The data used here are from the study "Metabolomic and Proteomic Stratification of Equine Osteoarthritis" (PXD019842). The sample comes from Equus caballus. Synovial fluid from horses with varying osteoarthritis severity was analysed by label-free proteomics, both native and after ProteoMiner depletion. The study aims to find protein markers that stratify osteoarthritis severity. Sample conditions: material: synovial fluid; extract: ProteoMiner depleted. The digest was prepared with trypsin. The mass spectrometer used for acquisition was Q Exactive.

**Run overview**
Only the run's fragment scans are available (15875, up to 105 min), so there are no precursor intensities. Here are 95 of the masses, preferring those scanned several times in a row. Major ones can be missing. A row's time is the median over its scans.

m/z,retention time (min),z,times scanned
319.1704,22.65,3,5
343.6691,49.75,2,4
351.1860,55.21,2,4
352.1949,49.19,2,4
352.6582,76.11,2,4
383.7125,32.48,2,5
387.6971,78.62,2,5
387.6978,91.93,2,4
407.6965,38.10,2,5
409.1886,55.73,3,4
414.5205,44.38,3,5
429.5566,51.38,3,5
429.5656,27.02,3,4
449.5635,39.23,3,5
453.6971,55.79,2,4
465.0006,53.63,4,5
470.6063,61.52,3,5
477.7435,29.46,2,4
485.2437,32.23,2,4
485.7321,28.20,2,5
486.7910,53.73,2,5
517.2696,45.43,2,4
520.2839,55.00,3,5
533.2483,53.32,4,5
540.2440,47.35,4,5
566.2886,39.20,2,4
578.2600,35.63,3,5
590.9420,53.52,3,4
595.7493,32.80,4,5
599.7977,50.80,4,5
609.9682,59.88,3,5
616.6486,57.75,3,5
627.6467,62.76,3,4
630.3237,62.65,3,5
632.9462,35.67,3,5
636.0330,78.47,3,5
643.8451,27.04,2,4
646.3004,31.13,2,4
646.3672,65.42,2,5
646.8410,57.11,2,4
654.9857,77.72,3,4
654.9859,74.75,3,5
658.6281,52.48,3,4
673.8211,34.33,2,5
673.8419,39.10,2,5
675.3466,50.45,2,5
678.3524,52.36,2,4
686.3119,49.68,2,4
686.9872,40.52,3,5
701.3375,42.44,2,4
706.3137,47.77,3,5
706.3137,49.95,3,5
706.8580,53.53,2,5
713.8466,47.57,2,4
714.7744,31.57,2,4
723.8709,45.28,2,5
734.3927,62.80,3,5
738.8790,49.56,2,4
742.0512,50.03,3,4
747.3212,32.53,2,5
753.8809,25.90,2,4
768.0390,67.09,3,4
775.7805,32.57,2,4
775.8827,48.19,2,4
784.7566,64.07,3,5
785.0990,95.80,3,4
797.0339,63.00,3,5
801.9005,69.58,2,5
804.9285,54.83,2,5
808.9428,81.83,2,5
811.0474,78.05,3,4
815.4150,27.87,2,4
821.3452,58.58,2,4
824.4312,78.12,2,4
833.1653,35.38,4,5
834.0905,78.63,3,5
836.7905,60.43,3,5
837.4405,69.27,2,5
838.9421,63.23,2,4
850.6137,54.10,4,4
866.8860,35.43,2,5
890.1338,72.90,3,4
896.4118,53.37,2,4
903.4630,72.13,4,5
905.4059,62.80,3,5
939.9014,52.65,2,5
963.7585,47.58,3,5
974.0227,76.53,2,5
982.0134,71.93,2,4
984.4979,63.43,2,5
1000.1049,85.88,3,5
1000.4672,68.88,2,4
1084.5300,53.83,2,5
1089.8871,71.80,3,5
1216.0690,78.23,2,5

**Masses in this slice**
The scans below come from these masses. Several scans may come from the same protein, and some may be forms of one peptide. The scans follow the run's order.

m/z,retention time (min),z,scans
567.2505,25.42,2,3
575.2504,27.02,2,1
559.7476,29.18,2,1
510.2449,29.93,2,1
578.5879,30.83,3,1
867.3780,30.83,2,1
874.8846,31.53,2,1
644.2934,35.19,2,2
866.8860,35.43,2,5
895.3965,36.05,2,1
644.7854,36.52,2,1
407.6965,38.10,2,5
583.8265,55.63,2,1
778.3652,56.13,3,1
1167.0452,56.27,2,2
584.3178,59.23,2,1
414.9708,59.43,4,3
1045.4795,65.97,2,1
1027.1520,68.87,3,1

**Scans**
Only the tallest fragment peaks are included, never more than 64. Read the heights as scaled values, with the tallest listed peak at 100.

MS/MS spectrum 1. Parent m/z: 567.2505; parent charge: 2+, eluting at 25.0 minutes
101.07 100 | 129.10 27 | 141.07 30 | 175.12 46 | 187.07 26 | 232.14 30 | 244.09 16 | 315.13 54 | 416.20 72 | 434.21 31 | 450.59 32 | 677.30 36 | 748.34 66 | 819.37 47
Interpretation: ADQAANEW(ox)GR
Probability correct: 90%
Source protein: Serum amyloid A protein (SAA1, P19857)
Peak assignments: imm. Q 101.07, y1 175.12, b2 187.07, y2 232.14, DQ internal 244.09, b3 315.13, y3-H2O 416.20, y3 434.21, y5 677.30, y6 748.34, y7 819.37

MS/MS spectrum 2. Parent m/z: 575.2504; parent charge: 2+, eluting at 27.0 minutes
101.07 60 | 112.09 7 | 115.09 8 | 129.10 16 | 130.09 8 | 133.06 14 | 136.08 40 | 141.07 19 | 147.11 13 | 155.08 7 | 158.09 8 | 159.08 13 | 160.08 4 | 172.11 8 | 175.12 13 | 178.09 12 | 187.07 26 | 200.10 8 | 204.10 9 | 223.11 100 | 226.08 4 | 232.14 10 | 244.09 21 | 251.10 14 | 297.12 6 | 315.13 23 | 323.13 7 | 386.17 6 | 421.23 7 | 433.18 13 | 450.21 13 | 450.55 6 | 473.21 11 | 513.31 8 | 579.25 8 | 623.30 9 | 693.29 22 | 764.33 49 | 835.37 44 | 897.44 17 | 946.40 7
Compared with scan 1, the neutral mass is about 16.00 Da heavier. Shared peaks include scan 1's b2, b3, y1 and y2. Moved by the same mass: scan 1's y3 to 450.21, y5 to 693.29, y6 to 764.33, y7 to 835.37.
Interpretation: ADQAANEW(diox)GR
Probability correct: 90%
Source protein: Serum amyloid A protein (SAA1, P19857)
Peak assignments: imm. Q 101.07, imm. R-NH3 112.09, y1-NH3 158.09, a2 159.08, y1 175.12, b2 187.07, y2 232.14, b3-H2O 297.12, b3 315.13, b4 386.17, y3-NH3 433.18, y3 450.21, y8-H2O 2+ 473.21, y4 579.25, y5 693.29, y6 764.33, y7 835.37, y8-NH3 946.40

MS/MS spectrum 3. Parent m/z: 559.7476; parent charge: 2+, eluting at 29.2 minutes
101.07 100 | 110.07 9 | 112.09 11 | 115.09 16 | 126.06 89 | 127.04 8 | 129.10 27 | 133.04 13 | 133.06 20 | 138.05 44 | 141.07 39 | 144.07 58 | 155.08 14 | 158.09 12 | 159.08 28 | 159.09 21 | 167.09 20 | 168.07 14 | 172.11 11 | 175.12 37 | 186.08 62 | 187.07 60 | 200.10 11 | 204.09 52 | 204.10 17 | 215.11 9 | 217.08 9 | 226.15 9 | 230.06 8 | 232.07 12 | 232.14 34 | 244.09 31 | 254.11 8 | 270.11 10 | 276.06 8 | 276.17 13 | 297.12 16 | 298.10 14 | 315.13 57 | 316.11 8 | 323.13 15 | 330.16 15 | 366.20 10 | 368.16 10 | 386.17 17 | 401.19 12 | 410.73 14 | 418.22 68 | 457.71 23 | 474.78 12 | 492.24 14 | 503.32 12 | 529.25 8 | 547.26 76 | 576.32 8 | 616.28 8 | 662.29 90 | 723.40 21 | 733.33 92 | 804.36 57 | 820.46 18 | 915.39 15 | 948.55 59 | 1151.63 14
Compared with scan 1, this peptide measures about 15.01 Da lighter. Shared peaks include that scan's b2, b3, y1 and y2. Moved by the same mass: that scan's y5 to 662.29, y6 to 733.33, y7 to 804.36.
Interpretation: ADQAAN(deam)EWGR
Probability correct: 99%
Source protein: Serum amyloid A protein (SAA1, P19857)
Peak assignments: imm. Q 101.07, imm. R-NH3 112.09, y1-NH3 158.09, a2 159.08, imm. W 159.09, QA-CO internal 172.11, y1 175.12, b2 187.07, QA internal 200.10, y2-NH3 215.11, y2 232.14, DQ internal 244.09, b3-H2O 297.12, b3-NH3 298.10, b3 315.13, AN(deam)E internal 316.11, y5-NH3 2+ 323.13, b4-H2O 368.16, b4 386.17, y3-NH3 401.19, y3 418.22, y8-H2O 2+ 457.71, y4-H2O 529.25, y4 547.26, y5 662.29, y6 733.33, y7 804.36, y8-NH3 915.39

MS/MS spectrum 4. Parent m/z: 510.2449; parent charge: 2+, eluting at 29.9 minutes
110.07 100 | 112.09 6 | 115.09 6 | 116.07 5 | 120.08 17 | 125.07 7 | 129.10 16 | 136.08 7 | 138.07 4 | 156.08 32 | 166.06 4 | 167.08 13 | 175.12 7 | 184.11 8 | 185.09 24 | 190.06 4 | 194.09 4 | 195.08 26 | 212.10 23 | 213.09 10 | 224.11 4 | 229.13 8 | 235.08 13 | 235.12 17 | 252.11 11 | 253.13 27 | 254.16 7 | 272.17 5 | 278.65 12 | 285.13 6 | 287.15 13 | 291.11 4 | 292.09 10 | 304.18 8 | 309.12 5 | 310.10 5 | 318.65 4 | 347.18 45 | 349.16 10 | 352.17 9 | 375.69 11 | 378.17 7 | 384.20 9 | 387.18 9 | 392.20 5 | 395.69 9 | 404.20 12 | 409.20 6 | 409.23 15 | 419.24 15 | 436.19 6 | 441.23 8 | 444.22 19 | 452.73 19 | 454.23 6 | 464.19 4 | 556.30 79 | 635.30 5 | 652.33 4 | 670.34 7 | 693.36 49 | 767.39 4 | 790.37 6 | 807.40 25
Interpretation: DPNHFRPH
Probability correct: 99%
Source protein: Serum amyloid A protein (SAA1, P19857)
Peak assignments: imm. H 110.07, imm. R-NH3 112.09, imm. F 120.08, y1-H2O 138.07, y1 156.08, PN-CO internal 184.11, a2 185.09, b2-H2O 195.08, PN internal 212.10, b2 213.09, NH-CO internal 224.11, y2-H2O 235.12, NH internal 252.11, y2 253.13, RP internal 254.16, y4 2+ 278.65, HF internal 285.13, FR internal 304.18, b3-H2O 309.12, b3-NH3 310.10, y5 2+ 347.18, PNH internal 349.16, y3-NH3 392.20, y6-NH3 2+ 395.69, y6 2+ 404.20, y3 409.23, a4 436.19, HFR internal 441.23, y7-NH3 2+ 444.22, y7 2+ 452.73, b4 464.19, y4 556.30, PNHFR internal 652.33, y5 693.36, y6-NH3 790.37, y6 807.40

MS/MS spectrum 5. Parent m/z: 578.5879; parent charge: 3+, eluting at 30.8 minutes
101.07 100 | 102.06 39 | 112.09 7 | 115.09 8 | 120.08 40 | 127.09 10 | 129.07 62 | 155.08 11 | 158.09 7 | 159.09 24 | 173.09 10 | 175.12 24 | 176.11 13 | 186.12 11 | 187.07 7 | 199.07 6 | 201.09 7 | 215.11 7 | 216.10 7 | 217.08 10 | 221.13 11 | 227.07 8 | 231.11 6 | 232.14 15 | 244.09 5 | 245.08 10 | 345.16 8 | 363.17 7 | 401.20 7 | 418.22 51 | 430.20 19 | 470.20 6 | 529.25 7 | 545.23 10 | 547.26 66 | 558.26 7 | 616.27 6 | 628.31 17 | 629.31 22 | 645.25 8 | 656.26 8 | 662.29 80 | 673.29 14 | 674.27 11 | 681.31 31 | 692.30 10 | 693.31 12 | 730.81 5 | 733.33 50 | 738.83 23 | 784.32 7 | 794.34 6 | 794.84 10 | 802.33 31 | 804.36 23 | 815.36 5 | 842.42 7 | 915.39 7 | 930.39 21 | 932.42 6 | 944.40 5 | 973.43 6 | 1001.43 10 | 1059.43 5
Relative to scan 3, this peptide measures about 615.26 Da heavier. Shared peaks include that scan's y1, y2, y3, y4, y5, y6 and y7. Moved by the same mass: scan 3's b2 to 802.33 (b8 here), b3 to 930.39 (b9 here), b4 to 1001.43 (b10 here).
Interpretation: GAEDSRADQAAN(deam)EWGR
Probability correct: 99%
Source protein: Serum amyloid A protein (SAA1, P19857)
Peak assignments: a2 101.07, imm. E 102.06, imm. R-NH3 112.09, b2 129.07, y1-NH3 158.09, imm. W 159.09, AE-CO internal 173.09, y1 175.12, AD internal 187.07, AE internal 201.09, y2-NH3 215.11, DQ-CO internal 216.10, ED-CO internal 217.08, ED-H2O internal 227.07, y2 232.14, DQ internal 244.09, ED internal 245.08, y3-NH3 401.20, y3 418.22, DSRA internal 430.20, y4-H2O 529.25, y4 547.26, y5 662.29, y12 2+ 681.31, y6 733.33, y13 2+ 738.83, b8-H2O 784.32, y14-H2O 2+ 794.34, y14-NH3 2+ 794.84, b8 802.33, y7 804.36, y8-NH3 915.39, b9 930.39, y8 932.42, a10 973.43, b10 1001.43

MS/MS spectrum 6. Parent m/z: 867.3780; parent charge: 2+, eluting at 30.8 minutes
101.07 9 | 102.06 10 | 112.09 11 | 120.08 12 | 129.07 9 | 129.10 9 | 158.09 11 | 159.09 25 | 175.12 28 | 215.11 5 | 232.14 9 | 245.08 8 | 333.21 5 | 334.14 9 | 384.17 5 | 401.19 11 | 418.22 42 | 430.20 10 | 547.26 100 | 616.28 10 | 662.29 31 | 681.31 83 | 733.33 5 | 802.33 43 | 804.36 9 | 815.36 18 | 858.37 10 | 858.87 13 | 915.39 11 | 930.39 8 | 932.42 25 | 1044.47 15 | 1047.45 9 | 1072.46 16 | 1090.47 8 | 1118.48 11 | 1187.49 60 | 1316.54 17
The same neutral mass as scan 5, in a different charge state and at about the same time. Recurring here: that scan's y2, y3, y4, y5, y6, y7, y8 and y12 2+.
Interpretation: GAEDSRADQAAN(deam)EWGR
Probability correct: 99%
Source protein: Serum amyloid A protein (SAA1, P19857)
Peak assignments: a2 101.07, imm. E 102.06, imm. R-NH3 112.09, b2 129.07, y1-NH3 158.09, imm. W 159.09, y1 175.12, y2-NH3 215.11, y2 232.14, ED internal 245.08, y3-NH3 401.19, y3 418.22, DSRA internal 430.20, y4 547.26, y5 662.29, y12 2+ 681.31, y6 733.33, b8 802.33, y7 804.36, precursor-H2O 2+ 858.37, precursor-NH3 2+ 858.87, y8-NH3 915.39, b9 930.39, y8 932.42, a11 1044.47, y9 1047.45, b11 1072.46, y10 1118.48, b12 1187.49, b13 1316.54

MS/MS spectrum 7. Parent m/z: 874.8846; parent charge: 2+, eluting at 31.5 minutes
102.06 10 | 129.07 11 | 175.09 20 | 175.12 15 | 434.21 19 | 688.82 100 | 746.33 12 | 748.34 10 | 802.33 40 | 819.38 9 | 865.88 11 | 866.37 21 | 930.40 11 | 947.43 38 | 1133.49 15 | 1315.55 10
Against scan 1, the neutral mass is about 615.27 Da heavier. Shared peaks include scan 1's y1, y3, y6 and y7. Moved by the same mass: that scan's b2 to 802.33 (b8 here).
Interpretation: GAEDSRADQAANEW(ox)GR
Probability correct: 75%
Source protein: Serum amyloid A protein (SAA1, P19857), if the peptide is right
Peak assignments: imm. E 102.06, b2 129.07, y1 175.12, y3 434.21, y12 2+ 688.82, y13 2+ 746.33, y6 748.34, b8 802.33, y7 819.38, precursor-H2O 2+ 865.88, precursor-NH3 2+ 866.37, y8 947.43, y10 1133.49, b13 1315.55

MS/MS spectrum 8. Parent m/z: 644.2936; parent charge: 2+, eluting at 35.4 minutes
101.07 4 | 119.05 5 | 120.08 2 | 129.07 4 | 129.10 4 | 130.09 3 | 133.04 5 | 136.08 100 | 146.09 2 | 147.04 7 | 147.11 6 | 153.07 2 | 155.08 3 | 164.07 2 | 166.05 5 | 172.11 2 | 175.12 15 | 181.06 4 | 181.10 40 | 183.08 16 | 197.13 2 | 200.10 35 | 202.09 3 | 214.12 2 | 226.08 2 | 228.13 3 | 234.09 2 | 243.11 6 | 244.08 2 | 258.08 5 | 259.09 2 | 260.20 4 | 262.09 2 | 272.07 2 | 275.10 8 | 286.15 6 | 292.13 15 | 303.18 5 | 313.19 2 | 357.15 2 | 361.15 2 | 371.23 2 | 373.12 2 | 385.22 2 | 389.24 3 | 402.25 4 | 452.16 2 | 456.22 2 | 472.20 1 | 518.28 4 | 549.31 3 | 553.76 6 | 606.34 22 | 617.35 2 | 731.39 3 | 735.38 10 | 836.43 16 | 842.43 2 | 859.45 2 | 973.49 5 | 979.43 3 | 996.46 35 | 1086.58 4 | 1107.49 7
Interpretation: YQC(cam)TEGFVQR
Probability correct: 99%
Source protein: Aggrecan core protein (ACAN, F7C3C6)
Peak assignments: imm. Q 101.07, imm. F 120.08, imm. C(cam) 133.04, imm. Y 136.08, y1 175.12, VQ internal 228.13, C(cam)T-CO internal 234.09, C(cam)T-H2O internal 244.08, C(cam)T internal 262.09, b2-NH3 275.10, y2-NH3 286.15, b2 292.13, y2 303.18, y3-NH3 385.22, y3 402.25, b3 452.16, y4 549.31, y9-H2O 2+ 553.76, y5 606.34, y6 735.38, y7 836.43, y8-NH3 979.43, y8 996.46, y9-NH3 1107.49
Probably co-isolated: AQINQNVEELK, 2+, precursor 643.34. Ions: y1 147.11, b2 200.10, y2 260.20, b3 313.19, y3 389.24, y4 518.28, y5 617.35, y6 731.39, y7 859.45, y8 973.49, y9 1086.58

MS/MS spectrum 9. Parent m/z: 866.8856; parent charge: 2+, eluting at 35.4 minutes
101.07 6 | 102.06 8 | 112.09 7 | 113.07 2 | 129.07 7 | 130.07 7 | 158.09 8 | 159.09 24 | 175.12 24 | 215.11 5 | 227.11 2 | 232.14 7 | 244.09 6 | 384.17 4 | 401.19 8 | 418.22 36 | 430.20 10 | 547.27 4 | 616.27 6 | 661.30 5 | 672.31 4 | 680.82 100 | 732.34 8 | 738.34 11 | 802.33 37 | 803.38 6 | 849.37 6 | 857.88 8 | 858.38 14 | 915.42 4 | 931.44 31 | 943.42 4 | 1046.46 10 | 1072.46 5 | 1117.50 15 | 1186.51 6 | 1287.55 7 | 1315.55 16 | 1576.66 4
Relative to scan 6, this peptide measures about 0.98 Da lighter. Recurring here: that scan's b2, b8, b11, y1, y2, y3 and y4. Shifted by that mass: scan 6's b12 to 1186.51, b13 to 1315.55, y5 to 661.30, y6 to 732.34, y7 to 803.38.
Interpretation: GAEDSRADQAANEWGR
Probability correct: 99%
Source protein: Serum amyloid A protein (SAA1, P19857)
Peak assignments: a2 101.07, imm. E 102.06, imm. R-NH3 112.09, b2 129.07, y1-NH3 158.09, imm. W 159.09, y1 175.12, y2-NH3 215.11, y2 232.14, DQ internal 244.09, y3-NH3 401.19, y3 418.22, DSRA internal 430.20, y4 547.27, b6 616.27, y5 661.30, y12-NH3 2+ 672.31, y12 2+ 680.82, y6 732.34, y13 2+ 738.34, b8 802.33, y7 803.38, precursor-H2O 2+ 857.88, precursor-NH3 2+ 858.38, y8 931.44, y9 1046.46, b11 1072.46, y10 1117.50, b12 1186.51, a13 1287.55, b13 1315.55

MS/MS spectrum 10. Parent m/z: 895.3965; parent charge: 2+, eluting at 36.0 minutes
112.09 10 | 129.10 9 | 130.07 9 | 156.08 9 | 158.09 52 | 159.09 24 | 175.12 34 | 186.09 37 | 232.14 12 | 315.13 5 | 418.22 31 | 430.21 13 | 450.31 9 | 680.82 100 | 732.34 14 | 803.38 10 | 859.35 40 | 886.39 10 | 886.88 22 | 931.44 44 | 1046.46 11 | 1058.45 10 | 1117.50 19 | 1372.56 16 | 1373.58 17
Compared with scan 9, this peptide measures about 57.02 Da heavier. Recurring here: that scan's y2, y3, y6, y7, y8, y9, y10 and y12 2+. Moved by the same mass: that scan's b2 to 186.09, b8 to 859.35.
Interpretation: (cam)-GAEDSRADQAANEWGR
Probability correct: 70%
Source protein: Serum amyloid A protein (SAA1, P19857), if the peptide is right
Peak assignments: imm. R-NH3 112.09, a2 158.09, imm. W 159.09, y1 175.12, b2 186.09, y2 232.14, b3 315.13, y3 418.22, DSRA internal 430.21, y12 2+ 680.82, y6 732.34, y7 803.38, b8 859.35, precursor-H2O 2+ 886.39, precursor-NH3 2+ 886.88, y8 931.44, y9 1046.46, b10 1058.45, y10 1117.50

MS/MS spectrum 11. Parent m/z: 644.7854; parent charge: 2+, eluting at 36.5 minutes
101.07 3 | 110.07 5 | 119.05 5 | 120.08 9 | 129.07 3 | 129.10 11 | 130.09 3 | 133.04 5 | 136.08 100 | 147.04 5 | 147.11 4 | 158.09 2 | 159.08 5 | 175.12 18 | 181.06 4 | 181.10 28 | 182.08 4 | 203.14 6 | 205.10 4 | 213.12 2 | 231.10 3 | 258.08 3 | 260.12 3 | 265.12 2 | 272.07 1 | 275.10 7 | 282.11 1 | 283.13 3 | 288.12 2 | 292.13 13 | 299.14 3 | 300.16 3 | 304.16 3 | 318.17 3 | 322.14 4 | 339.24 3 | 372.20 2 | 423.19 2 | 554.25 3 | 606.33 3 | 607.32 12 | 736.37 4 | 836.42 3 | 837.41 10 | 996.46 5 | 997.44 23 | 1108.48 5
Relative to scan 8, this peptide measures about 0.98 Da heavier. Recurring here: that scan's b2 and y1. Shifted by that mass: that scan's y2 to 304.16, y5 to 607.32, y6 to 736.37, y7 to 837.41, y8 to 997.44.
Interpretation: YQC(cam)TEGFVQ(deam)R
Probability correct: 99%
Source protein: Aggrecan core protein (ACAN, F7C3C6)
Peak assignments: imm. Q 101.07, imm. F 120.08, imm. C(cam) 133.04, imm. Y 136.08, y1-NH3 158.09, y1 175.12, GF internal 205.10, TE internal 231.10, b2-NH3 275.10, TEG internal 288.12, b2 292.13, y2 304.16, y9-H2O 2+ 554.25, y5 607.32, y6 736.37, y7 837.41, y8 997.44, y9-NH3 1108.48

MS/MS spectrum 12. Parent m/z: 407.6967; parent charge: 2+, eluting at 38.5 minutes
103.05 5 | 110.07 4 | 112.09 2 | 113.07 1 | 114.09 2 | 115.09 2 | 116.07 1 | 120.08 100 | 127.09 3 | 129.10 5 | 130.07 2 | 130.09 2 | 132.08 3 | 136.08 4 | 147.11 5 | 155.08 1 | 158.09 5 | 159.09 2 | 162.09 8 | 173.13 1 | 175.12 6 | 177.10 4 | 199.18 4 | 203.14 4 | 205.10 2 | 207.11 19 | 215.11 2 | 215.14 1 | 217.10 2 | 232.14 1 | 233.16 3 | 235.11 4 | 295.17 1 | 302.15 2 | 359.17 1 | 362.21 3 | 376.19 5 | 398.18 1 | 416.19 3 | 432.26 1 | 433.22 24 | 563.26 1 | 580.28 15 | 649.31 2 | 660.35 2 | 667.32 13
Interpretation: FSFGGSGR
Probability correct: 99%
Source protein: Serum amyloid A protein (SAA1, P19857)
Peak assignments: imm. R-NH3 112.09, imm. F 120.08, y1-NH3 158.09, y1 175.12, FG-CO internal 177.10, FG internal 205.10, a2 207.11, y2-NH3 215.11, b2-H2O 217.10, y2 232.14, b2 235.11, y3-NH3 302.15, y4-NH3 359.17, y4 376.19, y5-NH3 416.19, y5 433.22, y6-NH3 563.26, y6 580.28, y7-H2O 649.31, y7 667.32

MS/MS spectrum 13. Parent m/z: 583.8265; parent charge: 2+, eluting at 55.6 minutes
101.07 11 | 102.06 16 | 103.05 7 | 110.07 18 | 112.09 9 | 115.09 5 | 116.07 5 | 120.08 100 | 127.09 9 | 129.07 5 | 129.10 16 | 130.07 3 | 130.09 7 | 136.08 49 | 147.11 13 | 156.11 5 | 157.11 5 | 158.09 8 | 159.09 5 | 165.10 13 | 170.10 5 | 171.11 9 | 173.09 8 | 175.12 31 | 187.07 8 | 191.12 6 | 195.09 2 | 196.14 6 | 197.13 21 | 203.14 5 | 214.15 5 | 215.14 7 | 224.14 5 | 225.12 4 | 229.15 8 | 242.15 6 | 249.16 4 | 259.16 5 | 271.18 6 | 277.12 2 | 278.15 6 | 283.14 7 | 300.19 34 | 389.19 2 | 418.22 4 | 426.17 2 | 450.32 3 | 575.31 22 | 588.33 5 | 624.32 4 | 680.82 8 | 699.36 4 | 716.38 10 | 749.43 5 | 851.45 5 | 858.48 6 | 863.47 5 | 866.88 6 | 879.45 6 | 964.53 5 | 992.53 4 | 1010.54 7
Interpretation: RFNGLQYLR
Probability correct: 99%
Source protein: Lumican (LUM, A0A9L0T021)
Peak assignments: imm. Q 101.07, imm. R-NH3 112.09, imm. F 120.08, imm. Y 136.08, y1-H2O 157.11, y1-NH3 158.09, GL internal 171.11, y1 175.12, LQ-CO internal 214.15, LQ internal 242.15, y2-NH3 271.18, b3 418.22, precursor-NH3 2+ 575.31, b5 588.33, b6-NH3 699.36, b6 716.38, y6 749.43, a7 851.45, y7 863.47, b7 879.45, a8 964.53, b8 992.53, y8 1010.54

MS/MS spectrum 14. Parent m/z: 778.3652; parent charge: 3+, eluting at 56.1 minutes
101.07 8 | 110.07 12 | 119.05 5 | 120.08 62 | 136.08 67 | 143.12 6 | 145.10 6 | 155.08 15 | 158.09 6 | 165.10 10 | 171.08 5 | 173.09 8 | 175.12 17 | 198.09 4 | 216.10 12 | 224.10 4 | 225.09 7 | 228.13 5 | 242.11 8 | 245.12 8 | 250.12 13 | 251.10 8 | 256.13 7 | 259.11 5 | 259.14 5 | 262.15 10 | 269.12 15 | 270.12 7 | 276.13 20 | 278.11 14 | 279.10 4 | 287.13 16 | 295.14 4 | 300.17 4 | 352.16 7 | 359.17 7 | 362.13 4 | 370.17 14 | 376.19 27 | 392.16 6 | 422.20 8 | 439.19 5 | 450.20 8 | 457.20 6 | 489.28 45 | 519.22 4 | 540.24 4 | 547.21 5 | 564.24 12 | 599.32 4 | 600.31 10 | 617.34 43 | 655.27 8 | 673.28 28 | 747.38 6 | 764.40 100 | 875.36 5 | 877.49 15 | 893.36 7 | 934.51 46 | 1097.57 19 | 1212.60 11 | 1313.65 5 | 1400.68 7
Interpretation: ATNYNPGSQSTDYGIFQINSR
Probability correct: 99%
Source protein: lysozyme (LYZ, F7CU94)
Peak assignments: imm. Q 101.07, imm. F 120.08, imm. Y 136.08, a2 145.10, b2-H2O 155.08, y1-NH3 158.09, b2 173.09, y1 175.12, TN-H2O internal 198.09, TN internal 216.10, PGS-H2O internal 224.10, IN internal 228.13, PGS internal 242.11, y2-NH3 245.12, NY-CO internal 250.12, DY-CO internal 251.10, a3 259.14, y2 262.15, b3-H2O 269.12, FQ internal 276.13, NY internal 278.11, DY internal 279.10, b3 287.13, y5-H2O 2+ 300.17, y3-NH3 359.17, PGSQ internal 370.17, y3 376.19, NYN internal 392.16, a4 422.20, b4 450.20, PGSQS internal 457.20, y4 489.28, b5-NH3 547.21, b5 564.24, y5-H2O 599.32, y5-NH3 600.31, y5 617.34, y6-NH3 747.38, y6 764.40, y7 877.49, y8 934.51, y9 1097.57, y10 1212.60, y11 1313.65, y12 1400.68

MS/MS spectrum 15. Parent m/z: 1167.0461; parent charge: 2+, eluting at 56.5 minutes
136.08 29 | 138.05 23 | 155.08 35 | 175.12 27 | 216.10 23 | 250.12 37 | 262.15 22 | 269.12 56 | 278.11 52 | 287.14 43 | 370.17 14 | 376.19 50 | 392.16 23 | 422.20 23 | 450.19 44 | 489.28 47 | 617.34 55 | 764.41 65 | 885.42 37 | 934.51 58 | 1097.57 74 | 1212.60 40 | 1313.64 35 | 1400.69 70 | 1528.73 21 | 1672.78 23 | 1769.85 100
Same neutral mass as scan 14, at another charge and at about the same time. Recurring here: that scan's y4, y5, y6, y8, y9, y10, y11 and y12.
Interpretation: ATNYNPGSQSTDYGIFQINSR
Probability correct: 99%
Source protein: lysozyme (LYZ, F7CU94)
Peak assignments: imm. Y 136.08, b2-H2O 155.08, y1 175.12, TN internal 216.10, NY-CO internal 250.12, y2 262.15, b3-H2O 269.12, NY internal 278.11, b3 287.14, PGSQ internal 370.17, y3 376.19, NYN internal 392.16, a4 422.20, b4 450.19, y4 489.28, y5 617.34, y6 764.41, y16 2+ 885.42, y8 934.51, y9 1097.57, y10 1212.60, y11 1313.64, y12 1400.69, y13 1528.73, y15 1672.78, y16 1769.85

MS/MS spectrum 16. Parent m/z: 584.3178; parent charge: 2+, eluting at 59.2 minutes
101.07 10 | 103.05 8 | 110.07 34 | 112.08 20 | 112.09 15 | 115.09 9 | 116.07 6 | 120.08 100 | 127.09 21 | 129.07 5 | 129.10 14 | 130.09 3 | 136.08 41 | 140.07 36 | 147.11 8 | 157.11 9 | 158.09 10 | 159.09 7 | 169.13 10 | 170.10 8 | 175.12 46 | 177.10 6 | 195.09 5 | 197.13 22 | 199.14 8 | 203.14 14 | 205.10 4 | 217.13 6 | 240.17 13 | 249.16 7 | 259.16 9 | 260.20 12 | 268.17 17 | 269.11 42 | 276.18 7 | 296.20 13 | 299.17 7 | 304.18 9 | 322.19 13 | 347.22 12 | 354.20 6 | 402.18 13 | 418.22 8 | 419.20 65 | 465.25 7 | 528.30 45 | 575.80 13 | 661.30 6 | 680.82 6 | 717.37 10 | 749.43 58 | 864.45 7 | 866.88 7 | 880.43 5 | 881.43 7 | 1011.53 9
Against scan 13, the neutral mass is about 0.98 Da heavier. Shared peaks include scan 13's y1 and y6. Shifted by that mass: scan 13's b3 to 419.20, b6 to 717.37, b7 to 880.43, y7 to 864.45, y8 to 1011.53.
Interpretation: RFN(deam)GLQYLR
Probability correct: 99%
Source protein: Lumican (LUM, A0A9L0T021)
Peak assignments: imm. Q 101.07, imm. R-NH3 112.09, imm. F 120.08, imm. Y 136.08, y1-H2O 157.11, y1-NH3 158.09, y1 175.12, a2 276.18, GLQ internal 299.17, b2 304.18, b3-NH3 402.18, b3 419.20, precursor-NH3 2+ 575.80, b6 717.37, y6 749.43, y7 864.45, b7 880.43, y8 1011.53

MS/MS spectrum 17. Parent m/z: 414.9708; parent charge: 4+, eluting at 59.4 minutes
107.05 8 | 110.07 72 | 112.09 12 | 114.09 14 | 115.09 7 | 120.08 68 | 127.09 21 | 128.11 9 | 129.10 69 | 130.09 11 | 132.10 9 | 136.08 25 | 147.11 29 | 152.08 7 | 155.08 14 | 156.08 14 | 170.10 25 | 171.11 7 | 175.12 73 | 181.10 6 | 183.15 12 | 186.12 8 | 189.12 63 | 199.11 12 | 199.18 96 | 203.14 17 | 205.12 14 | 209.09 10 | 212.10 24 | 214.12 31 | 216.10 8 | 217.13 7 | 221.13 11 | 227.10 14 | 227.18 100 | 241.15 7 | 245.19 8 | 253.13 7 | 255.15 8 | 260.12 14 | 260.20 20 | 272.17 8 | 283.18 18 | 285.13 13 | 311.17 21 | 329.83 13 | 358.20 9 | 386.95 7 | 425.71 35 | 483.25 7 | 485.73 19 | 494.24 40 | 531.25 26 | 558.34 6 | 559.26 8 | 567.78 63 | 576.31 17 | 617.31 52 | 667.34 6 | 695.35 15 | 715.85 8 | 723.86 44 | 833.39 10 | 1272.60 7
Interpretation: LPGGVVFHYRPGSDR
Probability correct: 99%
Source protein: Aggrecan core protein (ACAN, F7C3C6)
Peak assignments: imm. H 110.07, imm. R-NH3 112.09, imm. F 120.08, PG-CO internal 127.09, imm. Y 136.08, PG internal 155.08, y1 175.12, a2 183.15, y4-NH3 2+ 209.09, PGG internal 212.10, GGV internal 214.12, FH internal 285.13, PGGV internal 311.17, y8 3+ 329.83, y7 2+ 425.71, y8-NH3 2+ 485.73, y8 2+ 494.24, y5 531.25, y9-NH3 2+ 559.26, y9 2+ 567.78, y10 2+ 617.31, y12 2+ 695.35, y13 2+ 723.86, y7-NH3 833.39

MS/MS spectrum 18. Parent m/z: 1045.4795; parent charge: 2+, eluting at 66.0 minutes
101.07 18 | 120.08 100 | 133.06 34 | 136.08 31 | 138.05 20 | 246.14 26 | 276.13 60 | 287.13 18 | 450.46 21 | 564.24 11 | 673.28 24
Compared with scan 14, this peptide measures about 243.13 Da lighter. Recurring here: that scan's b3 and b5. Moved by the same mass: scan 14's y3 to 133.06 (y1 here), y4 to 246.14 (y2 here).
Interpretation: ATNYNPGSQSTDYGIFQIN
Probability correct: 60%
Source protein: lysozyme (LYZ, F7CU94), if the peptide is right
Peak assignments: imm. Q 101.07, imm. F 120.08, y1 133.06, imm. Y 136.08, y2 246.14, FQ internal 276.13, b3 287.13, b5 564.24

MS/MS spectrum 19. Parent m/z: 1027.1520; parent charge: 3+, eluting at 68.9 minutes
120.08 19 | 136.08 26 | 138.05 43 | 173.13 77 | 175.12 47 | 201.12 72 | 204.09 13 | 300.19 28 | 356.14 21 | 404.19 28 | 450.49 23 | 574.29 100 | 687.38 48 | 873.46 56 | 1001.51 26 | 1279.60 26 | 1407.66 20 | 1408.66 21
Interpretation: SIVTPEEQEFVNNNAQDYQWIGLNDR
Probability correct: 90%
Source protein: Aggrecan core protein (ACAN, F7C3C6)
Peak assignments: imm. F 120.08, imm. Y 136.08, a2 173.13, y1 175.12, b2 201.12, b3 300.19, PEE internal 356.14, y3 404.19, y5 574.29, y6 687.38, y7 873.46, y8 1001.51, y10 1279.60, y11 1407.66, y11 M+1 1408.66

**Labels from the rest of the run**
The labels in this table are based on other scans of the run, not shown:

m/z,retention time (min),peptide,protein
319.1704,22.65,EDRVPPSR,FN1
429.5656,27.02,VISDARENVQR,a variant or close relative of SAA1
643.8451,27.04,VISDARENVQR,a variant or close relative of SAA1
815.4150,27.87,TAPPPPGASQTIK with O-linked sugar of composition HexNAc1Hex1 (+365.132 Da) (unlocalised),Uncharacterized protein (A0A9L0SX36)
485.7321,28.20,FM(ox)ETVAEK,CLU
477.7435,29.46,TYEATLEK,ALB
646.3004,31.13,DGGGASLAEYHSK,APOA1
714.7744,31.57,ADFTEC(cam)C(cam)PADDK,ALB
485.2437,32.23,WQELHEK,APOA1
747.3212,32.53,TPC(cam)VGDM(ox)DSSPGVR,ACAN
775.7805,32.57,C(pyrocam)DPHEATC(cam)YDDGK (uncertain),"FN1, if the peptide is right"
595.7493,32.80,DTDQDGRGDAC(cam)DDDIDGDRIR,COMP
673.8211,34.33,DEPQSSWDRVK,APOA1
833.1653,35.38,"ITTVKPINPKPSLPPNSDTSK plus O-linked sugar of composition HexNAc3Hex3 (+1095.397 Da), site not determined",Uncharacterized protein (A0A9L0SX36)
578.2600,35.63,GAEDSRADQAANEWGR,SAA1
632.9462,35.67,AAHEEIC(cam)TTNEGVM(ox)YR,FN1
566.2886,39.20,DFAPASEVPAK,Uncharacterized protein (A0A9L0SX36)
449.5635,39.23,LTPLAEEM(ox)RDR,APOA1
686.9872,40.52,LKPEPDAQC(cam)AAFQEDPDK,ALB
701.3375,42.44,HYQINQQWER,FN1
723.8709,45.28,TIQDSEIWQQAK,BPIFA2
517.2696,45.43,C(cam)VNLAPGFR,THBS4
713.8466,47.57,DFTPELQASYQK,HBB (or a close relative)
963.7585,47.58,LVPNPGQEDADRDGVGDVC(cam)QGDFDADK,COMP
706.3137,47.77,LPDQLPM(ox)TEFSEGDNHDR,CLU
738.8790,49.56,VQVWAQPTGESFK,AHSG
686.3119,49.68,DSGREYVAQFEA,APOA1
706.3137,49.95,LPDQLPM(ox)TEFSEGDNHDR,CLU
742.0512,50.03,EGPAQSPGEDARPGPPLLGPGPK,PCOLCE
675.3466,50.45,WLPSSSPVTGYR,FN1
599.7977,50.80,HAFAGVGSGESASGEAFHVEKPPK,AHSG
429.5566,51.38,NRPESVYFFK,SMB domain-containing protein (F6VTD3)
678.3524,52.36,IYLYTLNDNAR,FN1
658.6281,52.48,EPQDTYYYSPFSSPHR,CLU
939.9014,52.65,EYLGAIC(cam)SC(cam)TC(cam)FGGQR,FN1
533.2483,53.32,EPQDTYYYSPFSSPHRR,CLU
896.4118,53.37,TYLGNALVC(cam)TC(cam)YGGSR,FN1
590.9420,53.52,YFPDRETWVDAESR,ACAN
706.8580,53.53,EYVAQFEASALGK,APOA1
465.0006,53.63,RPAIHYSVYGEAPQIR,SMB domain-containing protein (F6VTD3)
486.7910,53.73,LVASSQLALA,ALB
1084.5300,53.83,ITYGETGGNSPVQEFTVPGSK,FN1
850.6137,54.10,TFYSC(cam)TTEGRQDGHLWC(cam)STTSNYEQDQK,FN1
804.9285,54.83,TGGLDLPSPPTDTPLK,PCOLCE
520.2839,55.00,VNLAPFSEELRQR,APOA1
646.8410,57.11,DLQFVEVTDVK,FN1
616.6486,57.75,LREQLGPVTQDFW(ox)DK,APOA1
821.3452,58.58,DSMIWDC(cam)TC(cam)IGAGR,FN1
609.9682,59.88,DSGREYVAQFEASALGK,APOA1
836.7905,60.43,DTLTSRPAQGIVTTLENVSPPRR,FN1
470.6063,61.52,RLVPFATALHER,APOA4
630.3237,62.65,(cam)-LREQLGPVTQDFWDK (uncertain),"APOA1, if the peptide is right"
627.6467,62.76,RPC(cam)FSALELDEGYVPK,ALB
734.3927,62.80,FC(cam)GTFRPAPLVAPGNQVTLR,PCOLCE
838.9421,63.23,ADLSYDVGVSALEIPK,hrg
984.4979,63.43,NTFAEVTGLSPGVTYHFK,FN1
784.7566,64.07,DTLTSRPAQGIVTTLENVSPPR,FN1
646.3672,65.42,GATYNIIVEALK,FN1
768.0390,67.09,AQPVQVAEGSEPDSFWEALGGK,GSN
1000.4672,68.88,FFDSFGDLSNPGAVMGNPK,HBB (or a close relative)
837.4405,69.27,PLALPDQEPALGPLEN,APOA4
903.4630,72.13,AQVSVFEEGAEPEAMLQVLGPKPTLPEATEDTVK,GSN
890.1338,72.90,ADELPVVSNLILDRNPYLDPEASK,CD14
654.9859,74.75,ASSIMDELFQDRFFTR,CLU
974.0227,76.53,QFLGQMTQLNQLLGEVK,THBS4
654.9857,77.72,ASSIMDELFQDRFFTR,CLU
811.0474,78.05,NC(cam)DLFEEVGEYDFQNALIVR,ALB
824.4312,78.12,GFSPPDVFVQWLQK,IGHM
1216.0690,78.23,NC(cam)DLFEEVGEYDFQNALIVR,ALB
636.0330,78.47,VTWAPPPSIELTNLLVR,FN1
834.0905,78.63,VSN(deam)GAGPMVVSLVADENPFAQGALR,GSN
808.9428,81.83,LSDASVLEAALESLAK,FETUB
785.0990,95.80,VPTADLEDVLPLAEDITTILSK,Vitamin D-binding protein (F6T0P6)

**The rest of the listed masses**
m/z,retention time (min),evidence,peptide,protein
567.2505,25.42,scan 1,ADQAANEW(ox)GR,SAA1
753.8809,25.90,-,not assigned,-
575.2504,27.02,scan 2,ADQAANEW(diox)GR,SAA1
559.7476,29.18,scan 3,ADQAAN(deam)EWGR,SAA1
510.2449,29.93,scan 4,DPNHFRPH,SAA1
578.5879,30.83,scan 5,GAEDSRADQAAN(deam)EWGR,SAA1
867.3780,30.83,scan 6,GAEDSRADQAAN(deam)EWGR,SAA1
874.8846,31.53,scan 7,GAEDSRADQAANEW(ox)GR (uncertain),"SAA1, if the peptide is right"
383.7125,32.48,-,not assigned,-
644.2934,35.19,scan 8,YQC(cam)TEGFVQR,ACAN
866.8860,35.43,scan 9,GAEDSRADQAANEWGR,SAA1
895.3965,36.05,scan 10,(cam)-GAEDSRADQAANEWGR (uncertain),"SAA1, if the peptide is right"
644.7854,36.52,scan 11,YQC(cam)TEGFVQ(deam)R,ACAN
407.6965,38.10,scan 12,FSFGGSGR,SAA1
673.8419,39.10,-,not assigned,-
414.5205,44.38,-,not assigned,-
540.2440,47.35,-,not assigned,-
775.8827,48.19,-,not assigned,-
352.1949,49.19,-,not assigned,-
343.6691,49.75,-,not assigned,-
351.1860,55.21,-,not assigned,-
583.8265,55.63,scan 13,RFNGLQYLR,LUM
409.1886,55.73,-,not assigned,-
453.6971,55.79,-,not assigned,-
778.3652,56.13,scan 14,ATNYNPGSQSTDYGIFQINSR,LYZ
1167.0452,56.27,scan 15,ATNYNPGSQSTDYGIFQINSR,LYZ
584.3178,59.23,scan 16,RFN(deam)GLQYLR,LUM
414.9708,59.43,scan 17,LPGGVVFHYRPGSDR,ACAN
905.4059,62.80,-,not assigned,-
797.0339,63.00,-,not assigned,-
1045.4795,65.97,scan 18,ATNYNPGSQSTDYGIFQIN (uncertain),"LYZ, if the peptide is right"
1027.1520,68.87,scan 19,SIVTPEEQEFVNNNAQDYQWIGLNDR,ACAN
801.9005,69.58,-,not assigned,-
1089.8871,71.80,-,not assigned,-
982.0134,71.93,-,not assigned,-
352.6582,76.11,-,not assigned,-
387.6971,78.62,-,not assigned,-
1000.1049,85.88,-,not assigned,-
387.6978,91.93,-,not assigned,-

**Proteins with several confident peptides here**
- Scans 1, 2, 3, 4, 5, 6, 9 and 12: 4 peptides of Serum amyloid A protein (SAA1, P19857). These scans cover residues 70-93 and 97-104 of its 110 residues. Scans 7 and 10 may belong here too.
- Scans 8, 11, 17 and 19: 3 peptides of Aggrecan core protein (ACAN, F7C3C6). These scans cover residues 480-494, 2492-2517 and 2609-2618 of its 2665 residues.